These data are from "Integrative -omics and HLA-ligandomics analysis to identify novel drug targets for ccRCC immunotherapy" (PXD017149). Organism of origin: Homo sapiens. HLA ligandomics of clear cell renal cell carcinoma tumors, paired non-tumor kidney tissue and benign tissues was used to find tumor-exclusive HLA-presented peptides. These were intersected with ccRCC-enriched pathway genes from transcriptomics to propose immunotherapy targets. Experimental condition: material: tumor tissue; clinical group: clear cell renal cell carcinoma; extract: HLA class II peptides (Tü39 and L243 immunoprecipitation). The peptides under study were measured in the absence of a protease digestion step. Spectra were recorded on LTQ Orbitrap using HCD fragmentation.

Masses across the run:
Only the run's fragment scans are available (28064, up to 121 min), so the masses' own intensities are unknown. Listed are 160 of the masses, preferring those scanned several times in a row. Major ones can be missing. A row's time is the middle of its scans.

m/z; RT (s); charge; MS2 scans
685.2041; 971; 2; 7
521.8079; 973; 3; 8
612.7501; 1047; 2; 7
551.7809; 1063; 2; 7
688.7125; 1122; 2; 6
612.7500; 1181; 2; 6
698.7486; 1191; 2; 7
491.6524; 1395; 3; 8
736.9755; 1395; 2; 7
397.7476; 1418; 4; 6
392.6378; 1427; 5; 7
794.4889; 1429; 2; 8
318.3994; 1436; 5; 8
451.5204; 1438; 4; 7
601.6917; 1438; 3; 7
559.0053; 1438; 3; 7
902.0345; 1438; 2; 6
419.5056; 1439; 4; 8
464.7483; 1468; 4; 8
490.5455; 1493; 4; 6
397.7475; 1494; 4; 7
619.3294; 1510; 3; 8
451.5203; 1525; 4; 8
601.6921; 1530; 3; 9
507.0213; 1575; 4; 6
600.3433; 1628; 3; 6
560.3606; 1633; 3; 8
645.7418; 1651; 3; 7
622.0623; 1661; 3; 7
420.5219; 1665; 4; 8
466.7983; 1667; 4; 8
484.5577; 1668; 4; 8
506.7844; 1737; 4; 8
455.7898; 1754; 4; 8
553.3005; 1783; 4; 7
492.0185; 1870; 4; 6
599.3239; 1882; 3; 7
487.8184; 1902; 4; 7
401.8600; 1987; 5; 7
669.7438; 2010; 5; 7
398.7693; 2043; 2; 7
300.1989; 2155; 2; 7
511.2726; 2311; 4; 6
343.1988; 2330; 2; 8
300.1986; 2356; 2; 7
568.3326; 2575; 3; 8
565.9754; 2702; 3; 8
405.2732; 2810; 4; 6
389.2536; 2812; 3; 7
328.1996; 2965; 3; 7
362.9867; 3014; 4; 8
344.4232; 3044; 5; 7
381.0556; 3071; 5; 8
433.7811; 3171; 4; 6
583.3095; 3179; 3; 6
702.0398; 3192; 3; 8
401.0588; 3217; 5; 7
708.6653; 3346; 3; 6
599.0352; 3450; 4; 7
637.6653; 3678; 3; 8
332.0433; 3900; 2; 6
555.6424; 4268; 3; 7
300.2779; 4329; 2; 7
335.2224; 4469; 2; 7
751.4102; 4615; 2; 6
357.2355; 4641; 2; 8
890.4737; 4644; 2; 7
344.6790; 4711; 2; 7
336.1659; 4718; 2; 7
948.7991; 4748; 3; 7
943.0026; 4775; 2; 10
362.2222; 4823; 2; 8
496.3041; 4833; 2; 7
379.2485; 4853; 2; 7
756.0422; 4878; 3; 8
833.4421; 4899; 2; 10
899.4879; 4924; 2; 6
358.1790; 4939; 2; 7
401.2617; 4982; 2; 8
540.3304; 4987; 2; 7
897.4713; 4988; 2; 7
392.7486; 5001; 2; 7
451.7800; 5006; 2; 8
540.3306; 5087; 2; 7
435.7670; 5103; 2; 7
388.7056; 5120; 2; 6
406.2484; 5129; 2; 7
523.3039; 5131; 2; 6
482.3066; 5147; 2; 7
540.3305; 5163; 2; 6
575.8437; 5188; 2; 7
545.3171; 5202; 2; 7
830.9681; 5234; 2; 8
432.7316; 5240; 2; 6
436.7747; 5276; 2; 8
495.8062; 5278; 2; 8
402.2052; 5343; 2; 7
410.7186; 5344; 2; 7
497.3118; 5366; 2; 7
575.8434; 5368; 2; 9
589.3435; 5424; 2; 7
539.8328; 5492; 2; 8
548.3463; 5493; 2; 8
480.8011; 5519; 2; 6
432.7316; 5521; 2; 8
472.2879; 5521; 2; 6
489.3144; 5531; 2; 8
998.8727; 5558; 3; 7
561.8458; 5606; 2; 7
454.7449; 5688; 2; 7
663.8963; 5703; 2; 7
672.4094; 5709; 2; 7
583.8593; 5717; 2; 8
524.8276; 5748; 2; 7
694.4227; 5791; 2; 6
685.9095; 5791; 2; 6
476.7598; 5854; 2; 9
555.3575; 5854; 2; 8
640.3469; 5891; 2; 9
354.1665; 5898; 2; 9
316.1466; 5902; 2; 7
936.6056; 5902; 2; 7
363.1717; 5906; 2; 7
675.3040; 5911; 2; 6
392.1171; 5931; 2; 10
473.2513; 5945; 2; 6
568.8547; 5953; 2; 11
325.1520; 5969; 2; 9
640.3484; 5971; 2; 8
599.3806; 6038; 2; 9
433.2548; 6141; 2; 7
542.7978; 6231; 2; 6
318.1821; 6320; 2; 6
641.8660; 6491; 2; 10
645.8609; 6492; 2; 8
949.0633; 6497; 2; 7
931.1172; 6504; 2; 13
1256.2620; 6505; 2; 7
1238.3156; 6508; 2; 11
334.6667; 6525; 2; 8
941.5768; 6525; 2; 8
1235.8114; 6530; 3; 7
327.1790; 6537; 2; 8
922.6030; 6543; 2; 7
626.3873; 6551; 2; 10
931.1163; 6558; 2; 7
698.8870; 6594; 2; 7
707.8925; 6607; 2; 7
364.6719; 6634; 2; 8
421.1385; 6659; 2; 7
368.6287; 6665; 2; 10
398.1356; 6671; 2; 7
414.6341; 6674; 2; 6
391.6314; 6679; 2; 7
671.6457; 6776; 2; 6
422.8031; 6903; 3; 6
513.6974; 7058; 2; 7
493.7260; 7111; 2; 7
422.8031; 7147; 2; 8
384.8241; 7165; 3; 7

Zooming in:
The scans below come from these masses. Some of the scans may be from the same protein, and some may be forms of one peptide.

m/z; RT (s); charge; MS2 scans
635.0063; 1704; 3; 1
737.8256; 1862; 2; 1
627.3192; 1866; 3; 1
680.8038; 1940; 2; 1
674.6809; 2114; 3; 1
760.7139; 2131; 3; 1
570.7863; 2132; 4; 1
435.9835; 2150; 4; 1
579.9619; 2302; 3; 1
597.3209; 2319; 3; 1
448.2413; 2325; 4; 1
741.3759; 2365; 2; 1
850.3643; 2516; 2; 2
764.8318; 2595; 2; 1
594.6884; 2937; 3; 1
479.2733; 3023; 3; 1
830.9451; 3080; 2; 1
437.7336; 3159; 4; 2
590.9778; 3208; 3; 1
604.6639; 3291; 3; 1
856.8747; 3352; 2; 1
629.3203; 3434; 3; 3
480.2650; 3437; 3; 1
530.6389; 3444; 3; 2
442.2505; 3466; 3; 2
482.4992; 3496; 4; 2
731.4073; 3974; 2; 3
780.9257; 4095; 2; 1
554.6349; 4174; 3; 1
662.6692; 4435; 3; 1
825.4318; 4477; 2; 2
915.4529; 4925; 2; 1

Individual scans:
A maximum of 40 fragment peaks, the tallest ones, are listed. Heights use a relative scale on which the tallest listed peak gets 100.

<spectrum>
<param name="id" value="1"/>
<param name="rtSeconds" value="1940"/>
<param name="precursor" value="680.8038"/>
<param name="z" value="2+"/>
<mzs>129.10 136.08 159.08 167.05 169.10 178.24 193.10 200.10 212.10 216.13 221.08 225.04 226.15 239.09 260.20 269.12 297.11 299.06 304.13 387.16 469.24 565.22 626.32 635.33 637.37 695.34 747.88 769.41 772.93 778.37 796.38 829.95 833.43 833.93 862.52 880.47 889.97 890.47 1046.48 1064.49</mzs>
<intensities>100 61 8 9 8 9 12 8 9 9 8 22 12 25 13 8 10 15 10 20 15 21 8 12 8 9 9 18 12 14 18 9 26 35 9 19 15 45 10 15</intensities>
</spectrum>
Assignments: 297.11 [y2 +YD], 565.22 [y5 +PNG], 159.08 [b2 +GT], 695.34 [b7], 796.38 [b8 +T], 1064.49 [b11 +PNG], 304.13 [b3-H2O], 778.37 [b8-H2O], 1046.48 [b11-H2O], 269.12 [internal-PNG], 136.08 [immonium Y]
Interpretation: GTYSKASTPNGYD
ID confidence: high

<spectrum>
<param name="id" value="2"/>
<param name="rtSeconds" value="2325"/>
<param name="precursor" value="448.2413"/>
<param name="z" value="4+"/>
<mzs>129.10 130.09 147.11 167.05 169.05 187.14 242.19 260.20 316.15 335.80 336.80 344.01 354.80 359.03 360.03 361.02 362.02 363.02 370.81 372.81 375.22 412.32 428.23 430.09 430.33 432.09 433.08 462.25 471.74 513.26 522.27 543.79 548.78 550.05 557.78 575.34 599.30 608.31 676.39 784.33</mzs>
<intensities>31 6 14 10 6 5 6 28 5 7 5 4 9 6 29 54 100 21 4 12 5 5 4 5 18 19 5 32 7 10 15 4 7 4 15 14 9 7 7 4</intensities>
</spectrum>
Assignments: 147.11 [y1 +K], 260.20 [y2 +I], 375.22 [y3 +D], 462.25 [y4 +S], 575.34 [y5 +L], 676.39 [y6 +T], 242.19 [b2 +LK], 471.74 [b7++], 522.27 [b8++ +T], 557.78 [b9++ +A], 608.31 [b10++ +T], 129.10 [y1-H2O], 130.09 [y1-NH3], 513.26 [b8-H2O++], 548.78 [b9-H2O++], 599.30 [b10-H2O++], 316.15 [internal-LSD]
Interpretation: LKHRDYETATLSDIK
ID confidence: very high

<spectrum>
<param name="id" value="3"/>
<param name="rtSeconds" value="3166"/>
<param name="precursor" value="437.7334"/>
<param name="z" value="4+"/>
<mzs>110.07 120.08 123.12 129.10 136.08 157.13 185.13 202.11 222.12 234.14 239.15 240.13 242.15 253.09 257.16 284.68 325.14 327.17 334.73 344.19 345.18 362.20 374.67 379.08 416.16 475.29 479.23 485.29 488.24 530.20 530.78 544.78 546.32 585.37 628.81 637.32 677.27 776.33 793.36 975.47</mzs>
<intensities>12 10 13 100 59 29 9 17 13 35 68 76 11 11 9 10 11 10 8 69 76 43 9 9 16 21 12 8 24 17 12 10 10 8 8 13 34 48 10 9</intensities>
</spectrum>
Assignments: 234.14 [y2 +KS], 362.20 [y3 +Q], 475.29 [y4 +I], 546.32 [y5 +A], 416.16 [b3 +YDH], 530.20 [b4 +N], 677.27 [b5 +F], 776.33 [b6 +V], 975.47 [b8 +KA], 488.24 [b8++], 544.78 [b9++ +I], 637.32 [b11++ +NA], 344.19 [y3-H2O], 345.18 [y3-NH3], 479.23 [b8-H2O++], 628.81 [b11-NH3++], 157.13 [internal-AI-CO], 185.13 [internal-AI], 242.15 [internal-IQ], 253.09 [internal-DH], 257.16 [internal-QK], 110.07 [immonium H], 120.08 [immonium F], 136.08 [immonium Y]
Interpretation: YDHNFVKAINAIQKS
ID confidence: very high

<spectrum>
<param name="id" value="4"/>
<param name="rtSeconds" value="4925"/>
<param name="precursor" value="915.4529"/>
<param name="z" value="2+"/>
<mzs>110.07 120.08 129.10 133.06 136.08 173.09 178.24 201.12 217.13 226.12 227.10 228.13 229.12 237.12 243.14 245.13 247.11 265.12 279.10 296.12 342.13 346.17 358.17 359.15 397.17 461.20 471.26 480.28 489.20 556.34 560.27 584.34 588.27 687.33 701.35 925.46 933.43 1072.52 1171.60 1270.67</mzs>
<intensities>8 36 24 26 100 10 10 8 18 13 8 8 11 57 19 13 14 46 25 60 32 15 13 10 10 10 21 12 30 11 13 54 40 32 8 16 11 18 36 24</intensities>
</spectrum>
Assignments: 133.06 [y1 +N], 296.12 [y2 +Y], 397.17 [y3 +T], 243.14 [b2 +NK], 358.17 [b3 +D], 471.26 [b4 +L], 584.34 [b5 +L], 925.46 [b8 +PED], 1072.52 [b9 +F], 1171.60 [b10 +V], 1270.67 [b11 +V], 279.10 [y2-NH3], 226.12 [b2-NH3], 556.34 [a5], 201.12 [internal-DL-CO], 227.10 [internal-PE], 229.12 [internal-DL], 237.12 [internal-YT-CO], 247.11 [internal-YT-H2O], 265.12 [internal-YT], 342.13 [internal-PED], 489.20 [internal-PEDF], 588.27 [internal-PEDFV], 687.33 [internal-PEDFVV], 120.08 [immonium F], 136.08 [immonium Y]
Interpretation: NKDLLPEDFVVYTYN
ID confidence: very high

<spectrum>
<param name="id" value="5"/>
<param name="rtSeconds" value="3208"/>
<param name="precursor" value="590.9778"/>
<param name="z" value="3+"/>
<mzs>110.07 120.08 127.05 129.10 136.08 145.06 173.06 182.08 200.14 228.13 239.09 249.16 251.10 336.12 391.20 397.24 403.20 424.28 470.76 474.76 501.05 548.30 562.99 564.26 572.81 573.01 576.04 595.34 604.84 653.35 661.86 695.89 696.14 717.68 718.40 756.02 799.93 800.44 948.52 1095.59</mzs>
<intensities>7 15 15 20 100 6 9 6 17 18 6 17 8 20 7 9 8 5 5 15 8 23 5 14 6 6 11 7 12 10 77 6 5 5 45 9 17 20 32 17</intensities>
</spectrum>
Assignments: 948.52 [y8], 474.76 [y8++], 1095.59 [y9 +F], 548.30 [y9++], 604.84 [y10++ +I], 661.86 [y11++ +N], 718.40 [y12++ +I], 799.93 [y13++ +Y], 173.06 [b2 +GD], 336.12 [b3 +Y], 653.35 [y11-NH3++], 145.06 [a2], 200.14 [internal-KA], 228.13 [internal-IN], 391.20 [internal-YIN], 120.08 [immonium F], 136.08 [immonium Y], 800.44 [y13++ 13C]
Interpretation: GDYINIFPKRKAAYD
ID confidence: high

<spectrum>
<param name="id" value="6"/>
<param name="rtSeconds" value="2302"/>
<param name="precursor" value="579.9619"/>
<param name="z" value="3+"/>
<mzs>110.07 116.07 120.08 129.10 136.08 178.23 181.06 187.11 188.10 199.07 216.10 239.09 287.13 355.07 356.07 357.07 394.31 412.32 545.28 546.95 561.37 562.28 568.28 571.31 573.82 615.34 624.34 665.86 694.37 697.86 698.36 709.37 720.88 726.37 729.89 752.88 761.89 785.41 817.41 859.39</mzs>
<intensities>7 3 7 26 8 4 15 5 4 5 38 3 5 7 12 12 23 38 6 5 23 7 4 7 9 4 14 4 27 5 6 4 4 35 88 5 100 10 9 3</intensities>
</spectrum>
Assignments: 573.82 [y10++], 624.34 [y11++ +T], 697.86 [y12++ +M[Oxidation]], 726.37 [y13++ +G], 761.89 [y14++ +A], 216.10 [b2 +SQ], 287.13 [b3 +A], 615.34 [y11-H2O++], 665.86 [y12-CH4SO++], 694.37 [y13-CH4SO++], 729.89 [y14-CH4SO++], 752.88 [y14-H2O++], 817.41 [y15-NH3++], 199.07 [b2-NH3], 188.10 [a2], 136.08 [immonium Y], 698.36 [y12++ 13C]
Interpretation: SQAGM[Oxidation]TGYGRPRQIIS
ID confidence: high

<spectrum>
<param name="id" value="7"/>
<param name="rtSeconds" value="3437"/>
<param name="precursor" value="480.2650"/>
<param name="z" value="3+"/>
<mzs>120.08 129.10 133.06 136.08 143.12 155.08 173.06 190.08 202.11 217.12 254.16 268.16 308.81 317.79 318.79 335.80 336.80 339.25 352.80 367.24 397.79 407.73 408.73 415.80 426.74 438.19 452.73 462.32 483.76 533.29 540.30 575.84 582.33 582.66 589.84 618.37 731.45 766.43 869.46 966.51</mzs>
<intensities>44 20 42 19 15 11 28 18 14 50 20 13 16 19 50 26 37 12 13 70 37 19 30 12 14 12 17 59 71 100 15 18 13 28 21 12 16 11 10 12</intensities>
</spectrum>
Assignments: 133.06 [y1 +N], 190.08 [y2 +G], 966.51 [y9], 483.76 [y9++], 766.43 [b6], 533.29 [b9++ +IAD], 589.84 [b10++ +L], 173.06 [y2-NH3], 136.08 [immonium Y]
Interpretation: VPLYRHIADLAGN
ID confidence: very high

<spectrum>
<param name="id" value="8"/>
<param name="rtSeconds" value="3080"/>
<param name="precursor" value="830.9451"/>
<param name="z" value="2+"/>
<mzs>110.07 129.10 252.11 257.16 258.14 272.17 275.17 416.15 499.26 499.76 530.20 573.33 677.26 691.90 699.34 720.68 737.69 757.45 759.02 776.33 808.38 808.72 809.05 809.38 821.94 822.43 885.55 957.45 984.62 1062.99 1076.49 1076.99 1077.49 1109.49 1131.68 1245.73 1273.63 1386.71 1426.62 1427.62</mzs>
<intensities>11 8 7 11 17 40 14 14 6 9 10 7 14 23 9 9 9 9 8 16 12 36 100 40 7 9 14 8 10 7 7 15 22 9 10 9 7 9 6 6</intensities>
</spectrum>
Against scan 3, the neutral mass is about 87.03 Da lighter. Recurring here: that scan's b3, b4, b5 and b6. Shifted by that mass: scan 3's y3 to 275.17 (y2 here).
Assignments: 275.17 [y2 +QK], 573.33 [y5 +NAI], 757.45 [y7 +AI], 885.55 [y8 +K], 984.62 [y9 +V], 1131.68 [y10 +F], 1245.73 [y11 +N], 691.90 [y12++ +H], 416.15 [b3 +YDH], 530.20 [b4 +N], 677.26 [b5 +F], 776.33 [b6 +V], 1273.63 [b11], 1386.71 [b12 +I], 129.10 [y1-H2O], 257.16 [y2-H2O], 258.14 [y2-NH3], 957.45 [b8-H2O], 821.94 [prec-H2O++], 822.43 [prec-NH3++], 110.07 [immonium H]
Interpretation: YDHNFVKAINAIQK
ID confidence: very high

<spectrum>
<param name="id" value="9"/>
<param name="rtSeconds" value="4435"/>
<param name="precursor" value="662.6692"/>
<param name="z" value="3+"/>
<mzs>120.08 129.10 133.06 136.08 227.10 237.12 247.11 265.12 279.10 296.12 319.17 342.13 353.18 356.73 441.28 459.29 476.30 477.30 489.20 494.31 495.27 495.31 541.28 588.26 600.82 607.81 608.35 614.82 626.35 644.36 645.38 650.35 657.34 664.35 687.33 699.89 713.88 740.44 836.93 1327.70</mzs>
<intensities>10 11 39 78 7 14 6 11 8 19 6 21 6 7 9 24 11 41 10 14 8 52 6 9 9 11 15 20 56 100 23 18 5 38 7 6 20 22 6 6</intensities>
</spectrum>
Relative to scan 4, this peptide measures about 156.09 Da heavier. Shared peaks include scan 4's y1 and y2. Shifted by that mass: scan 4's b5 to 740.44 (b6 here), b10 to 1327.70 (b11 here).
Assignments: 133.06 [y1 +N], 296.12 [y2 +Y], 740.44 [b6], 541.28 [b9++ +PED], 614.82 [b10++ +F], 1327.70 [b11 +V], 664.35 [b11++], 713.88 [b12++ +V], 279.10 [y2-NH3], 836.93 [b14-H2O++], 342.13 [internal-PED], 489.20 [internal-PEDF], 588.26 [internal-PEDFV], 687.33 [internal-PEDFVV], 120.08 [immonium F], 136.08 [immonium Y]
Interpretation: RNKDLLPEDFVVYTYN
ID confidence: high

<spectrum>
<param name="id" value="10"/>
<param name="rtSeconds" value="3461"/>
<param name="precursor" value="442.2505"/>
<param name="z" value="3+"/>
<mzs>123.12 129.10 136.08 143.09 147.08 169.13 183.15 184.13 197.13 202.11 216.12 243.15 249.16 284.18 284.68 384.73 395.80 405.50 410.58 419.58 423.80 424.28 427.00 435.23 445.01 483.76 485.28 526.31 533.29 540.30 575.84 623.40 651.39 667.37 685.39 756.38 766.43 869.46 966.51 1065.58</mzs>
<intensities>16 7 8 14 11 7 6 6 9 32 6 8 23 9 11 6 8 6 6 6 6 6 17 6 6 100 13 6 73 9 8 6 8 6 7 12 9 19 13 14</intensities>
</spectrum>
Assignments: 147.08 [y2 +AG], 197.13 [b2 +VP], 766.43 [b6], 1065.58 [b9 +IAD], 533.29 [b9++], 169.13 [a2], 667.37 [internal-PLYRH], 136.08 [immonium Y]
Interpretation: VPLYRHIADLAG
ID confidence: high

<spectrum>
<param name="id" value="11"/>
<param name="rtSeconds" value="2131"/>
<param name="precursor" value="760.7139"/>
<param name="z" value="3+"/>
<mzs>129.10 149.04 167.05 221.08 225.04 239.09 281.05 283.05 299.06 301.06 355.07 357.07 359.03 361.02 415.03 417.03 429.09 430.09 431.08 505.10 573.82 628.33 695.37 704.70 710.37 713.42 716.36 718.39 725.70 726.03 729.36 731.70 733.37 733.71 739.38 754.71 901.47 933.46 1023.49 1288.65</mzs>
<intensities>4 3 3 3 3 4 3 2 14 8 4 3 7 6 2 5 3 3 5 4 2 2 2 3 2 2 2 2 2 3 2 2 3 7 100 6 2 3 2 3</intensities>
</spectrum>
Assignments: 713.42 [y6], 573.82 [y10++], 933.46 [y18++], 901.47 [y18-CH4SO++], 739.38 [prec-CH4SO+++], 754.71 [prec-H2O+++]
Interpretation: GSNRGASQAGM[Oxidation]TGYGRPRQIIS
ID confidence: low

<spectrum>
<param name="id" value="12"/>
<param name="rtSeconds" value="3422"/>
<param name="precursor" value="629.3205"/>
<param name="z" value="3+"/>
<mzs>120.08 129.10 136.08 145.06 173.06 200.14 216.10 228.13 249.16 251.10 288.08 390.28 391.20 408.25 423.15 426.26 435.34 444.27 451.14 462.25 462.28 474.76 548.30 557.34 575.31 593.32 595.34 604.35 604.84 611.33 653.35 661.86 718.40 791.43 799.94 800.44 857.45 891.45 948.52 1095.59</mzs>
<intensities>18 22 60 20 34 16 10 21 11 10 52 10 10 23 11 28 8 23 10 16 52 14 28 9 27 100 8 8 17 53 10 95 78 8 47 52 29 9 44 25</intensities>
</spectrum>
Compared with scan 5, the neutral mass is about 115.03 Da heavier. Shared peaks include scan 5's y8, y8++, y9, y9++, y10++, y11++, y12++ and y13++. Shifted by that mass: scan 5's b2 to 288.08 (b3 here), b3 to 451.14 (b4 here).
Assignments: 948.52 [y8], 474.76 [y8++], 1095.59 [y9 +F], 548.30 [y9++], 604.84 [y10++ +I], 661.86 [y11++ +N], 718.40 [y12++ +I], 799.94 [y13++ +Y], 857.45 [y14++ +D], 173.06 [b2 +DG], 288.08 [b3 +D], 451.14 [b4 +Y], 653.35 [y11-NH3++], 145.06 [a2], 423.15 [a4], 200.14 [internal-KA], 228.13 [internal-IN], 391.20 [internal-YIN], 120.08 [immonium F], 136.08 [immonium Y], 800.44 [y13++ 13C]
Interpretation: DGDYINIFPKRKAAYD
ID confidence: high

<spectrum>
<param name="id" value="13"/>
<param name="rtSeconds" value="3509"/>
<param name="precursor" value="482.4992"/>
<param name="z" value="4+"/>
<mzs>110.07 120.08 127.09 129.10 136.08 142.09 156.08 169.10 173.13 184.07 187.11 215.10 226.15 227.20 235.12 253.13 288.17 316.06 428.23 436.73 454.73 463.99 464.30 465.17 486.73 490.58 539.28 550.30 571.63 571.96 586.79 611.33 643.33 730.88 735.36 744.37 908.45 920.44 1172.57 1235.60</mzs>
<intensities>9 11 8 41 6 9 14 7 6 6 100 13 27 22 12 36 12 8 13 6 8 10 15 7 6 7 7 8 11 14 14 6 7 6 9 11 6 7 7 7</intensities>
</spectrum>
Assignments: 226.15 [b2 +KP], 611.33 [b10++], 169.10 [b3-H2O++], 136.08 [immonium Y]
Interpretation: KPENLLYYSLDEDSKI
ID confidence: low
Runners-up: ESARTPAAAGRAAKMAEAPA (very low)
Another sequence also explains some of the peaks.

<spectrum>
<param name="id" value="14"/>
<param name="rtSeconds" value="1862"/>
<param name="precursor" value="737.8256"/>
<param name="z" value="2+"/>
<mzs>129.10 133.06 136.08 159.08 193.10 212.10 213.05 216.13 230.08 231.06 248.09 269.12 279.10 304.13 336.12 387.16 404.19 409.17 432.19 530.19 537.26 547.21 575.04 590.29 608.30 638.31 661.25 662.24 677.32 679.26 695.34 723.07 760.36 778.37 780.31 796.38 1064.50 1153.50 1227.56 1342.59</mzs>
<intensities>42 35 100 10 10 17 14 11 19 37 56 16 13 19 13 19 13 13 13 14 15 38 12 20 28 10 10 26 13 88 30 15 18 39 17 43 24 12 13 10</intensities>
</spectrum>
Against scan 1, the neutral mass is about 114.04 Da heavier. Shared peaks include scan 1's b2, b7, b8 and b11. Shifted by that mass: scan 1's y5 to 679.26 (y6 here).
Assignments: 133.06 [y1 +N], 248.09 [y2 +D], 679.26 [y6], 780.31 [y7 +T], 1153.50 [y11], 159.08 [b2 +GT], 409.17 [b4 +YS], 537.26 [b5 +K], 608.30 [b6 +A], 695.34 [b7 +S], 796.38 [b8 +T], 1064.50 [b11 +PNG], 1227.56 [b12 +Y], 1342.59 [b13 +D], 230.08 [y2-H2O], 231.06 [y2-NH3], 661.25 [y6-H2O], 662.24 [y6-NH3], 304.13 [b3-H2O], 590.29 [b6-H2O], 677.32 [b7-H2O], 778.37 [b8-H2O], 212.10 [internal-PN], 216.13 [internal-SK], 269.12 [internal-PNG], 279.10 [internal-YD], 336.12 [internal-GYD], 432.19 [internal-PNGY], 547.21 [internal-PNGYD], 136.08 [immonium Y]
Interpretation: GTYSKASTPNGYDN
ID confidence: very high

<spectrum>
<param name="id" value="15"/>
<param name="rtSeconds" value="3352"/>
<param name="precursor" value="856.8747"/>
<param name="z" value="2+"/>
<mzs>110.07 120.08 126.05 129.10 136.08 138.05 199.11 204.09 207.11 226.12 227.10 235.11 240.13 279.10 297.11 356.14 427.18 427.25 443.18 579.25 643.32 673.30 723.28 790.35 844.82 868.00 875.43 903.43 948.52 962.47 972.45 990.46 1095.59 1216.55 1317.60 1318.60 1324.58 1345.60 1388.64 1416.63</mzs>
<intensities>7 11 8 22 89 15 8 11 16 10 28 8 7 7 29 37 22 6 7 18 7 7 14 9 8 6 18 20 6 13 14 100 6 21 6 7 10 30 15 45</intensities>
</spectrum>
Assignments: 297.11 [y2 +YD], 723.28 [y6], 579.25 [b5], 790.35 [b7 +PN], 903.43 [b8 +L], 990.46 [b9 +S], 1216.55 [b11 +PE], 1345.60 [b12 +E], 673.30 [b12++], 1416.63 [b13 +A], 279.10 [y2-H2O], 972.45 [b9-H2O], 875.43 [a8], 962.47 [a9], 1317.60 [a12], 1388.64 [a13], 199.11 [internal-PE-CO], 207.11 [internal-AY-CO], 227.10 [internal-PE], 235.11 [internal-AY], 356.14 [internal-PEE], 427.18 [internal-PEEA], 443.18 [internal-SPEE], 136.08 [immonium Y], 1318.60 [a12 13C]
Interpretation: DSGYRPNLSPEEAYD
ID confidence: very high

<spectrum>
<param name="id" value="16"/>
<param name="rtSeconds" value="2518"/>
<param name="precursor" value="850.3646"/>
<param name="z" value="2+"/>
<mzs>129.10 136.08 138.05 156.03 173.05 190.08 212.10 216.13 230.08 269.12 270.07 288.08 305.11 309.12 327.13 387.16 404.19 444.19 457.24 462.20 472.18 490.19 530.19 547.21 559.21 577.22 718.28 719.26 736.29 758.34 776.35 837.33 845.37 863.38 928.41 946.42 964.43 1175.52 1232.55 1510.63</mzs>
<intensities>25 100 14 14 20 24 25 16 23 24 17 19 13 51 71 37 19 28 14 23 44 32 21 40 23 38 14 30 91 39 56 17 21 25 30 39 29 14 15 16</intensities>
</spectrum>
Assignments: 190.08 [y2 +NG], 305.11 [y3 +D], 736.29 [y7], 837.33 [y8 +T], 327.13 [b4], 490.19 [b5 +Y], 577.22 [b6 +S], 776.35 [b8 +KA], 863.38 [b9 +S], 964.43 [b10 +T], 1175.52 [b12 +PN], 1232.55 [b13 +G], 1510.63 [b15 +YD], 173.05 [y2-NH3], 288.08 [y3-NH3], 718.28 [y7-H2O], 719.26 [y7-NH3], 309.12 [b4-H2O], 472.18 [b5-H2O], 559.21 [b6-H2O], 758.34 [b8-H2O], 845.37 [b9-H2O], 946.42 [b10-H2O], 462.20 [a5], 212.10 [internal-PN], 216.13 [internal-SK], 230.08 [internal-DN], 269.12 [internal-PNG], 547.21 [internal-PNGYD], 136.08 [immonium Y]
Interpretation: [Gln->pyro-Glu]-QGGTYSKASTPNGYDNG
ID confidence: very high

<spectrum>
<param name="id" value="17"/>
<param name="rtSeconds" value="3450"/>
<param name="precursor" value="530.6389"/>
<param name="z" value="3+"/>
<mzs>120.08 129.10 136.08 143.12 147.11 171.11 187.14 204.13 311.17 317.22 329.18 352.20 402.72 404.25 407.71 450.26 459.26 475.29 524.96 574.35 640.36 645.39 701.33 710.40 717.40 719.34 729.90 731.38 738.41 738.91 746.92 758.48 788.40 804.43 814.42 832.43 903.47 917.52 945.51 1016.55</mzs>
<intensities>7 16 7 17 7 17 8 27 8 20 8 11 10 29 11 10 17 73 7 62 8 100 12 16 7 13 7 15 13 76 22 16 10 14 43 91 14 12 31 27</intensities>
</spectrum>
Assignments: 147.11 [y1 +K], 204.13 [y2 +G], 317.22 [y3 +L], 404.25 [y4 +S], 475.29 [y5 +A], 574.35 [y6 +V], 645.39 [y7 +A], 758.48 [y8 +I], 710.40 [y14++], 738.91 [y15++ +G], 171.11 [b2 +IG], 731.38 [b7], 832.43 [b8 +T], 945.51 [b9 +I], 1016.55 [b10 +A], 129.10 [y1-H2O], 729.90 [y15-H2O++], 814.42 [b8-H2O], 407.71 [b8-H2O++], 143.12 [a2], 804.43 [a8], 917.52 [a9], 524.96 [prec-NH3+++], 329.18 [internal-AVAS], 136.08 [immonium Y]
Interpretation: IGGPRSYTIAVASLGK
ID confidence: very high

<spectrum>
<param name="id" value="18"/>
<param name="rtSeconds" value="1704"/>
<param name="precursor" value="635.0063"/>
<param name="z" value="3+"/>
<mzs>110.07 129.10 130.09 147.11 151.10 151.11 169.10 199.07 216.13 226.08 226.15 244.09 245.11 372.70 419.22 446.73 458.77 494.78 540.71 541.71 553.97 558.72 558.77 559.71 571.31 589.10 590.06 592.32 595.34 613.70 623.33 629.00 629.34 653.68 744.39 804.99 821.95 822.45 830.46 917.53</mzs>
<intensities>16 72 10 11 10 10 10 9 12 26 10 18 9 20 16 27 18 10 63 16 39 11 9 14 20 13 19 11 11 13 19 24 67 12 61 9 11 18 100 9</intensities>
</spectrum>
Assignments: 147.11 [y1 +K], 419.22 [y4 +NAS], 744.39 [y7 +PLD], 372.70 [y7++], 830.46 [y15++], 553.97 [y15+++], 244.09 [b2 +EN], 129.10 [y1-H2O], 130.09 [y1-NH3], 216.13 [y2-H2O], 821.95 [y15-NH3++], 226.08 [b2-H2O], 571.31 [b10-H2O++], 629.00 [prec-H2O+++], 226.15 [internal-KP], 822.45 [y15-NH3++ 13C]
Interpretation: ENPGVRYKSKPLDNASK
ID confidence: high

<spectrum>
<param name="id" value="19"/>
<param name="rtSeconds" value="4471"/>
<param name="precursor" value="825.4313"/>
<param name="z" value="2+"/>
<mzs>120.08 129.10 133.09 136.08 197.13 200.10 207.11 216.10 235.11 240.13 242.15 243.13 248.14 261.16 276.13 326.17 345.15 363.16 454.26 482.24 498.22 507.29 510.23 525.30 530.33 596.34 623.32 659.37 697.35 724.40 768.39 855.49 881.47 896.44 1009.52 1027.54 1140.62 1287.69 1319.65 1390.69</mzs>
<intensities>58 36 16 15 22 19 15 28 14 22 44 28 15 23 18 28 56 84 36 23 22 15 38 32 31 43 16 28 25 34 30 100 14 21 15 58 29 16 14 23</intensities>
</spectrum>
Assignments: 530.33 [y5], 659.37 [y6 +E], 855.49 [y8 +PV], 1027.54 [y10 +GD], 1140.62 [y11 +L], 1287.69 [y12 +F], 235.11 [b2 +FS], 363.16 [b3 +Q], 510.23 [b4 +F], 623.32 [b5 +L], 1319.65 [b12], 1390.69 [b13 +A], 242.15 [y2-H2O], 243.13 [y2-NH3], 1009.52 [y10-H2O], 345.15 [b3-H2O], 207.11 [a2], 482.24 [a4], 197.13 [internal-PV], 200.10 [internal-AQ], 216.10 [internal-SQ], 248.14 [internal-QF-CO], 261.16 [internal-FL], 276.13 [internal-QF], 326.17 [internal-PVE], 454.26 [internal-PVEK], 525.30 [internal-PVEKA], 596.34 [internal-PVEKAA], 120.08 [immonium F]
Interpretation: FSQFLGDPVEKAAQL
ID confidence: very high

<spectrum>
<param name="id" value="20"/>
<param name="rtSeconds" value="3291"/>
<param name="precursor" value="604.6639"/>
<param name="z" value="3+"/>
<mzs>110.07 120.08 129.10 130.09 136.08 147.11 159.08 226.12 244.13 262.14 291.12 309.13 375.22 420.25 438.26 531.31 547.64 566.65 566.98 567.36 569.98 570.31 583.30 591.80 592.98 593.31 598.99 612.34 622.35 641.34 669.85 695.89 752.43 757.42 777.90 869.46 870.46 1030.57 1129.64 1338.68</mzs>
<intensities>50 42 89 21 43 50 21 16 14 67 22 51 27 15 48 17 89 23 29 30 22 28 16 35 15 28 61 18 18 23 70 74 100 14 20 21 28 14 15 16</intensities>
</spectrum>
Assignments: 147.11 [y1 +K], 262.14 [y2 +D], 375.22 [y3 +I], 531.31 [y5 +GV], 622.35 [y12++], 695.89 [y13++ +F], 752.43 [y14++ +L], 547.64 [y15+++ +H], 566.65 [y16+++ +G], 309.13 [b3 +NGH], 591.80 [b11++], 641.34 [b12++ +V], 1338.68 [b13 +G], 669.85 [b13++], 129.10 [y1-H2O], 130.09 [y1-NH3], 244.13 [y2-H2O], 291.12 [b3-H2O], 598.99 [prec-NH3+++], 159.08 [internal-AS], 110.07 [immonium H], 120.08 [immonium F], 566.98 [y16+++ 13C]
Interpretation: NGHLFIRDASAVGVIDK
ID confidence: very high

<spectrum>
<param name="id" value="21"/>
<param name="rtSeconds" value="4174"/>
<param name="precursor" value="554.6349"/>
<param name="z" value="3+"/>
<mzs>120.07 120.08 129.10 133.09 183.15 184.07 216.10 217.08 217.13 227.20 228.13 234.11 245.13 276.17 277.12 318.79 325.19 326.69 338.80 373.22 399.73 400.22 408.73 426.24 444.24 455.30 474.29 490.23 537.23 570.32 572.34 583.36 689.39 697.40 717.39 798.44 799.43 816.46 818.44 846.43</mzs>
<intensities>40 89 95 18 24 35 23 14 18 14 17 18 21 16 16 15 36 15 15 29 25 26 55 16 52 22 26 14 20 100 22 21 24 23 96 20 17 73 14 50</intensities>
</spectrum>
Assignments: 120.07 [y1 +T], 234.11 [y2 +N], 444.24 [y4 +PI], 572.34 [y5 +K], 816.46 [y7 +PF], 408.73 [y7++], 455.30 [b4], 570.32 [b5 +D], 717.39 [b6 +F], 846.43 [b7 +E], 216.10 [y2-H2O], 217.08 [y2-NH3], 426.24 [y4-H2O], 798.44 [y7-H2O], 799.43 [y7-NH3], 399.73 [y7-H2O++], 400.22 [y7-NH3++], 325.19 [b3-NH3], 689.39 [a6], 818.44 [a7], 217.13 [internal-PF-CO], 228.13 [internal-NI], 245.13 [internal-PF], 276.17 [internal-FK], 277.12 [internal-FE], 373.22 [internal-PFK], 490.23 [internal-NIDF], 583.36 [internal-PFKPI], 697.40 [internal-PFKPIN], 120.08 [immonium F]
Interpretation: KVNIDFEPFKPINT
ID confidence: very high

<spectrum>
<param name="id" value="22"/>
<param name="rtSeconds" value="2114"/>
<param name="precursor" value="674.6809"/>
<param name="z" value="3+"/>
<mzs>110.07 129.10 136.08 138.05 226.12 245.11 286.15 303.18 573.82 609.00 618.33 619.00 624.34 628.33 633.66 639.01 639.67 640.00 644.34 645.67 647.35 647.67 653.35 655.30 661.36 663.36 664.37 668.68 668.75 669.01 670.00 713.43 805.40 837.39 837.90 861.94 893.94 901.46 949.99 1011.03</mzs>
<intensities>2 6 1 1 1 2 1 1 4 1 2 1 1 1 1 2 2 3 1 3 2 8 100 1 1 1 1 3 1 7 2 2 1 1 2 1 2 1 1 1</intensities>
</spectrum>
Assignments: 713.43 [y6], 573.82 [y10++], 624.34 [y11++ +T], 286.15 [b6++], 655.30 [b13++], 837.39 [b16-NH3++], 893.94 [b17-NH3++], 949.99 [b18-H2O++], 653.35 [prec-CH4SO+++], 668.68 [prec-H2O+++], 669.01 [prec-NH3+++], 136.08 [immonium Y], 837.90 [b16-NH3++ 13C]
Interpretation: RGASQAGM[Oxidation]TGYGRPRQIIS
ID confidence: high

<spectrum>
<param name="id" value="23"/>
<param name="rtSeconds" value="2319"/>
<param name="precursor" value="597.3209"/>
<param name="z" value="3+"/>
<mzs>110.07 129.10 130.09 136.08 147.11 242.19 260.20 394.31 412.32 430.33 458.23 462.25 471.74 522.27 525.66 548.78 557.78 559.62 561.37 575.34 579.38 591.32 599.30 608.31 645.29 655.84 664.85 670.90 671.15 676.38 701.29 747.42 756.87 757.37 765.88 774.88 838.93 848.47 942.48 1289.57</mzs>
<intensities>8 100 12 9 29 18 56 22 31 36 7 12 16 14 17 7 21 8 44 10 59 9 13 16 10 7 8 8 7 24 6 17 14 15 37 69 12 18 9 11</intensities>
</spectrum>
Same neutral mass as scan 2, in a different charge state and at about the same time. Shared peaks include scan 2's b8++, b9++, b10++, y1, y2, y4, y5 and y6.
Assignments: 147.11 [y1 +K], 260.20 [y2 +I], 462.25 [y4 +SD], 575.34 [y5 +L], 676.38 [y6 +T], 747.42 [y7 +A], 848.47 [y8 +T], 774.88 [y13++], 838.93 [y14++ +K], 559.62 [y14+++], 242.19 [b2 +LK], 942.48 [b7], 471.74 [b7++], 522.27 [b8++ +T], 557.78 [b9++ +A], 608.31 [b10++ +T], 664.85 [b11++ +L], 765.88 [b13++ +SD], 129.10 [y1-H2O], 130.09 [y1-NH3], 548.78 [b9-H2O++], 599.30 [b10-H2O++], 655.84 [b11-H2O++], 756.87 [b13-H2O++], 110.07 [immonium H], 136.08 [immonium Y], 757.37 [b13-H2O++ 13C]
Interpretation: LKHRDYETATLSDIK
ID confidence: very high

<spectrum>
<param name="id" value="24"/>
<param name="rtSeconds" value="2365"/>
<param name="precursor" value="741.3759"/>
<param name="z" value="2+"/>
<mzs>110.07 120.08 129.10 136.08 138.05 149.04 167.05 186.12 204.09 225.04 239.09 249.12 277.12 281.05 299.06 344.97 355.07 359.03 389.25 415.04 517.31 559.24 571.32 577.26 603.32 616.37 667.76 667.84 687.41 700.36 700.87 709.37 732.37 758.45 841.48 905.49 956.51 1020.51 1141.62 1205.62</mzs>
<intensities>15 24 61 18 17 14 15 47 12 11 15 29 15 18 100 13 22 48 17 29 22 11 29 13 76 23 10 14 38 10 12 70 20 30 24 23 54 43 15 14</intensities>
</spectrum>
Assignments: 389.25 [y3 +RTL], 517.31 [y4 +Q], 616.37 [y5 +V], 687.41 [y6 +A], 758.45 [y7 +A], 905.49 [y8 +M[Oxidation]], 1020.51 [y9 +D], 1205.62 [y11 +GK], 603.32 [y11++], 667.84 [y12++ +E], 277.12 [b2 +FE], 577.26 [b5 +GKD], 841.48 [y8-CH4SO], 956.51 [y9-CH4SO], 1141.62 [y11-CH4SO], 571.32 [y11-CH4SO++], 559.24 [b5-H2O], 249.12 [a2], 709.37 [prec-CH4SO++], 732.37 [prec-H2O++], 120.08 [immonium F]
Interpretation: FEGKDM[Oxidation]AAVQRTL
ID confidence: very high

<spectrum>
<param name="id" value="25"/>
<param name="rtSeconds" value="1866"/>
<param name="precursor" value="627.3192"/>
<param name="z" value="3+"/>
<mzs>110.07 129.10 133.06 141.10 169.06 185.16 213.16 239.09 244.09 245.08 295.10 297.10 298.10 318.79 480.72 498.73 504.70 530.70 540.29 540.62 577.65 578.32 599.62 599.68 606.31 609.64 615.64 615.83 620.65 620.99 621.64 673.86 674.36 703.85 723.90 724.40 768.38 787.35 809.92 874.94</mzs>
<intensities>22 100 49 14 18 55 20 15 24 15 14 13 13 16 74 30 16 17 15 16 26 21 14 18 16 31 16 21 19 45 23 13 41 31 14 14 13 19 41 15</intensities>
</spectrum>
Assignments: 133.06 [y2 +GG], 213.16 [b2 +VI], 674.36 [b12++], 723.90 [b13++ +V], 809.92 [b15++ +GD], 244.09 [y3-H2O], 185.16 [a2], 621.64 [prec-NH3+++], 724.40 [b13++ 13C]
Interpretation: VIKEKYGKDATNVGDEGG
ID confidence: high

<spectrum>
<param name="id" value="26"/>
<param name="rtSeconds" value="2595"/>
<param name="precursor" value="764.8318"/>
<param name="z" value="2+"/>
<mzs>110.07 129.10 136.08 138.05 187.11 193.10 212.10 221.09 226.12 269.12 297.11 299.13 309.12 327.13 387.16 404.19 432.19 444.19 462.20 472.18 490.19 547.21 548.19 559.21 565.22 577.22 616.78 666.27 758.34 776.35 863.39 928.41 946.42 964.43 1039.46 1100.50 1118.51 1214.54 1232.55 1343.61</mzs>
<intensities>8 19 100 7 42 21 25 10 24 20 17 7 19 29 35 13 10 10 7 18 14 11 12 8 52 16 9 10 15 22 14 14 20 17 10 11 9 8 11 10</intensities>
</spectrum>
Relative to scan 16, the neutral mass is about 171.07 Da lighter. The peaks in common include scan 16's b4, b5, b6, b8, b9, b10 and b13. Moved by the same mass: scan 16's y7 to 565.22 (y5 here), y8 to 666.27 (y6 here).
Assignments: 297.11 [y2 +YD], 565.22 [y5 +PNG], 666.27 [y6 +T], 1039.46 [y10], 327.13 [b4], 490.19 [b5 +Y], 577.22 [b6 +S], 776.35 [b8 +KA], 863.39 [b9 +S], 964.43 [b10 +T], 1232.55 [b13 +PNG], 616.78 [b13++], 547.21 [y5-H2O], 548.19 [y5-NH3], 309.12 [b4-H2O], 472.18 [b5-H2O], 559.21 [b6-H2O], 758.34 [b8-H2O], 946.42 [b10-H2O], 1214.54 [b13-H2O], 299.13 [a4], 462.20 [a5], 193.10 [internal-GY-CO], 212.10 [internal-PN], 221.09 [internal-GY], 269.12 [internal-PNG], 432.19 [internal-PNGY], 136.08 [immonium Y]
Interpretation: [Gln->pyro-Glu]-QGGTYSKASTPNGYD
ID confidence: very high

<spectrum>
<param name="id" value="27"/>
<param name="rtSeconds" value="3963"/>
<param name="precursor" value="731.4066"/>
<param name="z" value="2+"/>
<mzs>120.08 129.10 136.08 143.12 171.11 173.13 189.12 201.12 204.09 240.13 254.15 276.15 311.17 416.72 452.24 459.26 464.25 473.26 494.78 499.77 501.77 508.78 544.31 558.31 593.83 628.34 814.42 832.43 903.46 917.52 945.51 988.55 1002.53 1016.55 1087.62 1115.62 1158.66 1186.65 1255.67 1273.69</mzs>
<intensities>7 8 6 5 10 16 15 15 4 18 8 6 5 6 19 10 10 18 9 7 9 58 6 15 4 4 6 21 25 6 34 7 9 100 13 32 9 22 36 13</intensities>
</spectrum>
Against scan 17, the neutral mass is about 128.10 Da lighter. The peaks in common include that scan's b2, b8, b9 and b10. Shifted by that mass: scan 17's y3 to 189.12 (y2 here), y4 to 276.15 (y3 here).
Assignments: 189.12 [y2 +LG], 276.15 [y3 +S], 171.11 [b2 +IG], 832.43 [b8], 416.72 [b8++], 945.51 [b9 +I], 473.26 [b9++], 1016.55 [b10 +A], 508.78 [b10++], 1115.62 [b11 +V], 558.31 [b11++], 1186.65 [b12 +A], 593.83 [b12++], 1273.69 [b13 +S], 814.42 [b8-H2O], 499.77 [b10-H2O++], 1255.67 [b13-H2O], 628.34 [b13-H2O++], 143.12 [a2], 917.52 [a9], 988.55 [a10], 1087.62 [a11], 1158.66 [a12], 173.13 [internal-SL-CO], 201.12 [internal-SL], 136.08 [immonium Y]
Interpretation: IGGPRSYTIAVASLG
ID confidence: very high

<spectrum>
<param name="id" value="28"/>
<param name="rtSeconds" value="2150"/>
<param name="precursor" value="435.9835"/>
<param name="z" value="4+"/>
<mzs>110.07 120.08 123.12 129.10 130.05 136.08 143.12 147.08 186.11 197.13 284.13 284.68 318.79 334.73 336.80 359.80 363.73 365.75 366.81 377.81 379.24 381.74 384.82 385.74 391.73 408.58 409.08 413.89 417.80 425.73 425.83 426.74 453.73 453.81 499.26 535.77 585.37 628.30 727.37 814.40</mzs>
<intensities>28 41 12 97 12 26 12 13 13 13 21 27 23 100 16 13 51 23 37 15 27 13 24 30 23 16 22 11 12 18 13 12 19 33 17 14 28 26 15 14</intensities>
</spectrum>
Assignments: 147.08 [y1 +Q], 284.13 [y2 +H], 499.26 [y4 +SK], 628.30 [y5 +E], 727.37 [y6 +V], 814.40 [y7 +S], 130.05 [y1-NH3], 110.07 [immonium H]
Interpretation: INEVKTEISVESKHQ
ID confidence: high

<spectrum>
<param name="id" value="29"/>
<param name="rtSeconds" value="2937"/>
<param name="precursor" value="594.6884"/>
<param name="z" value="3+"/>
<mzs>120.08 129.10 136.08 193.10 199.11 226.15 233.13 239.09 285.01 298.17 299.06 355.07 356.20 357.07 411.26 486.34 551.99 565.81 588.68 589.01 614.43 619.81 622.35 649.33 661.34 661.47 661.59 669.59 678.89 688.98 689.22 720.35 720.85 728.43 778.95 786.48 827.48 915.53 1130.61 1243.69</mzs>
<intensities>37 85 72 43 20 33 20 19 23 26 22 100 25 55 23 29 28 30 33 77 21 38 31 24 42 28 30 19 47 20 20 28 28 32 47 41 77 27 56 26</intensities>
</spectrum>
Assignments: 486.34 [y4], 614.43 [y5 +K], 786.48 [y7 +GD], 915.53 [y8 +E], 1130.61 [y10 +SQ], 565.81 [y10++], 1243.69 [y11 +I], 622.35 [y11++], 678.89 [y12++ +I], 728.43 [y13++ +V], 778.95 [y14++ +T], 827.48 [y15++ +P], 551.99 [y15+++], 226.15 [b2 +KP], 588.68 [prec-H2O+++], 589.01 [prec-NH3+++], 199.11 [internal-PT], 298.17 [internal-PTV], 411.26 [internal-PTVI]
Interpretation: KPTVIISQEGDKVVIR
ID confidence: very high

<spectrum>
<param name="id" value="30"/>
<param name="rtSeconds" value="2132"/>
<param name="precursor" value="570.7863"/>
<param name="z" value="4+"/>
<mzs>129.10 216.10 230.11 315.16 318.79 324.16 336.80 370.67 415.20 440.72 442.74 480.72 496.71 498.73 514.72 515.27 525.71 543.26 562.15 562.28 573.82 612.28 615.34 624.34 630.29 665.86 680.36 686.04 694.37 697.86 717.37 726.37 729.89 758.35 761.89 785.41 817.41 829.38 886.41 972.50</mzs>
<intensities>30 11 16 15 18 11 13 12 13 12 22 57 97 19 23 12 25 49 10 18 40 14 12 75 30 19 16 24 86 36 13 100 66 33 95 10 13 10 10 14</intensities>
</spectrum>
Relative to scan 6, this peptide measures about 542.25 Da heavier. The peaks in common include scan 6's y10++, y11++, y12++, y13++ and y14++. Moved by the same mass: that scan's b2 to 758.35 (b8 here), b3 to 829.38 (b9 here).
Assignments: 573.82 [y10++], 624.34 [y11++ +T], 697.86 [y12++ +M[Oxidation]], 726.37 [y13++ +G], 761.89 [y14++ +A], 415.20 [b4], 543.26 [b6 +GA], 630.29 [b7 +S], 758.35 [b8 +Q], 829.38 [b9 +A], 886.41 [b10 +G], 615.34 [y11-H2O++], 665.86 [y12-CH4SO++], 694.37 [y13-CH4SO++], 717.37 [y13-H2O++], 729.89 [y14-CH4SO++], 817.41 [y15-NH3++], 612.28 [b7-H2O], 370.67 [b8-H2O++], 515.27 [a6], 216.10 [internal-SQ]
Interpretation: GSNRGASQAGM[Oxidation]TGYGRPRQIIS
ID confidence: high

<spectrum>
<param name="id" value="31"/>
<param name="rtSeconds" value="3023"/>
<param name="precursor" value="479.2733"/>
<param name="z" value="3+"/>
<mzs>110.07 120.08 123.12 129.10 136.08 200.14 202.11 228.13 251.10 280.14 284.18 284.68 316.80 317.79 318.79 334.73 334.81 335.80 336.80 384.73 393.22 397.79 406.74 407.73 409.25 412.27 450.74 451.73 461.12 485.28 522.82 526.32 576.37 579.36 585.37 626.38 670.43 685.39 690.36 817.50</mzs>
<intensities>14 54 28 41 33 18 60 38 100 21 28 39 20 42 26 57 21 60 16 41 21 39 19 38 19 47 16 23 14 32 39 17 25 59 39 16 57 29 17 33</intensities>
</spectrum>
Assignments: 670.43 [y6], 817.50 [y7 +F], 409.25 [y7++], 522.82 [y9++ +NI], 579.36 [y10++ +I], 251.10 [a2], 120.08 [immonium F], 136.08 [immonium Y]
Interpretation: DYINIFPKRKAA
ID confidence: high

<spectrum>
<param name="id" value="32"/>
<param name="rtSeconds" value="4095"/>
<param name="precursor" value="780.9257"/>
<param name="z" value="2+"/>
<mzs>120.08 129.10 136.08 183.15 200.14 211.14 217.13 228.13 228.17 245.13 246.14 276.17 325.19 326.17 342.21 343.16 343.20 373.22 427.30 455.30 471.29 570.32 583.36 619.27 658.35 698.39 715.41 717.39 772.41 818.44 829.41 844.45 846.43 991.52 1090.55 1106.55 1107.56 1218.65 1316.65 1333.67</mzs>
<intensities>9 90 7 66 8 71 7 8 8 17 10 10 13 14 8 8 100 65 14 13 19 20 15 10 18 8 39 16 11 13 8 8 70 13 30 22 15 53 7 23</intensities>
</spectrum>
Compared with scan 21, the neutral mass is about 101.05 Da lighter. The peaks in common include scan 21's b4, b5, b6 and b7. Moved by the same mass: that scan's y4 to 343.20 (y3 here), y5 to 471.29 (y4 here), y7 to 715.41 (y6 here).
Assignments: 246.14 [y2 +IN], 343.20 [y3 +P], 471.29 [y4 +K], 715.41 [y6 +PF], 844.45 [y7 +E], 991.52 [y8 +F], 1106.55 [y9 +D], 1333.67 [y11 +NI], 228.17 [b2 +KV], 342.21 [b3 +N], 455.30 [b4 +I], 570.32 [b5 +D], 717.39 [b6 +F], 846.43 [b7 +E], 1090.55 [b9 +PF], 1218.65 [b10 +K], 658.35 [b11++ +P], 228.13 [y2-H2O], 326.17 [y3-NH3], 698.39 [y6-NH3], 1316.65 [y11-NH3], 211.14 [b2-NH3], 325.19 [b3-NH3], 829.41 [b7-NH3], 427.30 [a4], 818.44 [a7], 772.41 [prec-NH3++], 217.13 [internal-PF-CO], 245.13 [internal-PF], 276.17 [internal-FK], 343.16 [internal-NID], 373.22 [internal-PFK], 583.36 [internal-PFKPI], 120.08 [immonium F]
Interpretation: KVNIDFEPFKPIN
ID confidence: very high

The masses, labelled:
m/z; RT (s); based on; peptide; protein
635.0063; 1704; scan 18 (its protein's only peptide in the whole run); ENPGVRYKSKPLDNASK; STXBP3 (rests on one peptide)
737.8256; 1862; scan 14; GTYSKASTPNGYDN; FGG
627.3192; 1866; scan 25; VIKEKYGKDATNVGDEGG; ENO1
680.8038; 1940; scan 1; GTYSKASTPNGYD; FGG
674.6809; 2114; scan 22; RGASQAGM[Oxidation]TGYGRPRQIIS; TAGLN
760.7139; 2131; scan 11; GSNRGASQAGM[Oxidation]TGYGRPRQIIS (uncertain); TAGLN, if the peptide is right
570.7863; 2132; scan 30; GSNRGASQAGM[Oxidation]TGYGRPRQIIS; TAGLN
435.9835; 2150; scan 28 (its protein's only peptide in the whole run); INEVKTEISVESKHQ; TWF2 (rests on one peptide)
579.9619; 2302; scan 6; SQAGM[Oxidation]TGYGRPRQIIS; TAGLN
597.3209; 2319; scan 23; LKHRDYETATLSDIK; ACTN4
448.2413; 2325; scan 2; LKHRDYETATLSDIK; ACTN4
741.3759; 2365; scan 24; FEGKDM[Oxidation]AAVQRTL; TAGLN
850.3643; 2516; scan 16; [Gln->pyro-Glu]-QGGTYSKASTPNGYDNG; FGG
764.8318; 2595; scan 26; [Gln->pyro-Glu]-QGGTYSKASTPNGYD; FGG
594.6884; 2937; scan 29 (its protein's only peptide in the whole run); KPTVIISQEGDKVVIR; FABP7 (rests on one peptide)
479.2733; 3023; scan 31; DYINIFPKRKAA; ADGRL4
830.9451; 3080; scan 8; YDHNFVKAINAIQK; CTSC
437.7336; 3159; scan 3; YDHNFVKAINAIQKS; CTSC
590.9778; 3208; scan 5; GDYINIFPKRKAAYD; ADGRL4
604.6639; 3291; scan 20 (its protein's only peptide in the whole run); NGHLFIRDASAVGVIDK; DIPK2B (rests on one peptide)
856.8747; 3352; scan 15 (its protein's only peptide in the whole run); DSGYRPNLSPEEAYD; PSMB8 (rests on one peptide)
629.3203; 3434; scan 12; DGDYINIFPKRKAAYD; ADGRL4
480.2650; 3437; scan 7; VPLYRHIADLAGN; ENO1 (or a close relative)
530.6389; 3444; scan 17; IGGPRSYTIAVASLGK; GLA
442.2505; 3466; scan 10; VPLYRHIADLAG; ENO1 (or a close relative)
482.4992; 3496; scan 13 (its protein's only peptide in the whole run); KPENLLYYSLDEDSKI (only a guess); CAMK1, if the peptide is right (rests on one peptide)
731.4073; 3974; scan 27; IGGPRSYTIAVASLG; GLA
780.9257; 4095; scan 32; KVNIDFEPFKPIN; ETF1
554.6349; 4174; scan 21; KVNIDFEPFKPINT; ETF1
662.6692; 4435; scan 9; RNKDLLPEDFVVYTYN; ADAM9
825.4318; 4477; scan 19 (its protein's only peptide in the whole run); FSQFLGDPVEKAAQL; EFCAB14 (rests on one peptide)
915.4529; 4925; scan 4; NKDLLPEDFVVYTYN; ADAM9

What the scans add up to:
- Scans 1, 14, 16 and 26: 4 peptides of Fibrinogen gamma chain (FGG, P02679). These scans cover residues 376-392 of its 453 residues.
- Scans 3 and 8: 2 peptides of Dipeptidyl peptidase 1 (CTSC, P53634). These scans cover residues 170-184 of its 463 residues.
- Scans 4 and 9: 2 peptides of Disintegrin and metalloproteinase domain-containing protein 9 (ADAM9, Q13443). These scans cover residues 83-98 of its 819 residues.
- Scans 5, 12 and 31: 3 peptides of Adhesion G protein-coupled receptor L4 (ADGRL4, Q9HBW9). These scans cover residues 275-290 of its 690 residues.
- Scans 6, 22, 24 and 30: 4 peptides of Transgelin (TAGLN, Q01995). These scans cover residues 118-130 and 180-201 of its 201 residues. Scan 11 may belong here too.
- Scans 7, 10 and 25: 3 peptides of Alpha-enolase (ENO1, P06733). These scans cover residues 128-140 and 195-212 of its 434 residues. 2 of the peptides could also come from a close relative.
- Scans 17 and 27: 2 peptides of Alpha-galactosidase A (GLA, P06280). These scans cover residues 359-374 of its 429 residues.
- Scans 21 and 32: 2 peptides of Eukaryotic peptide chain release factor subunit 1 (ETF1, P62495). These scans cover residues 109-122 of its 437 residues.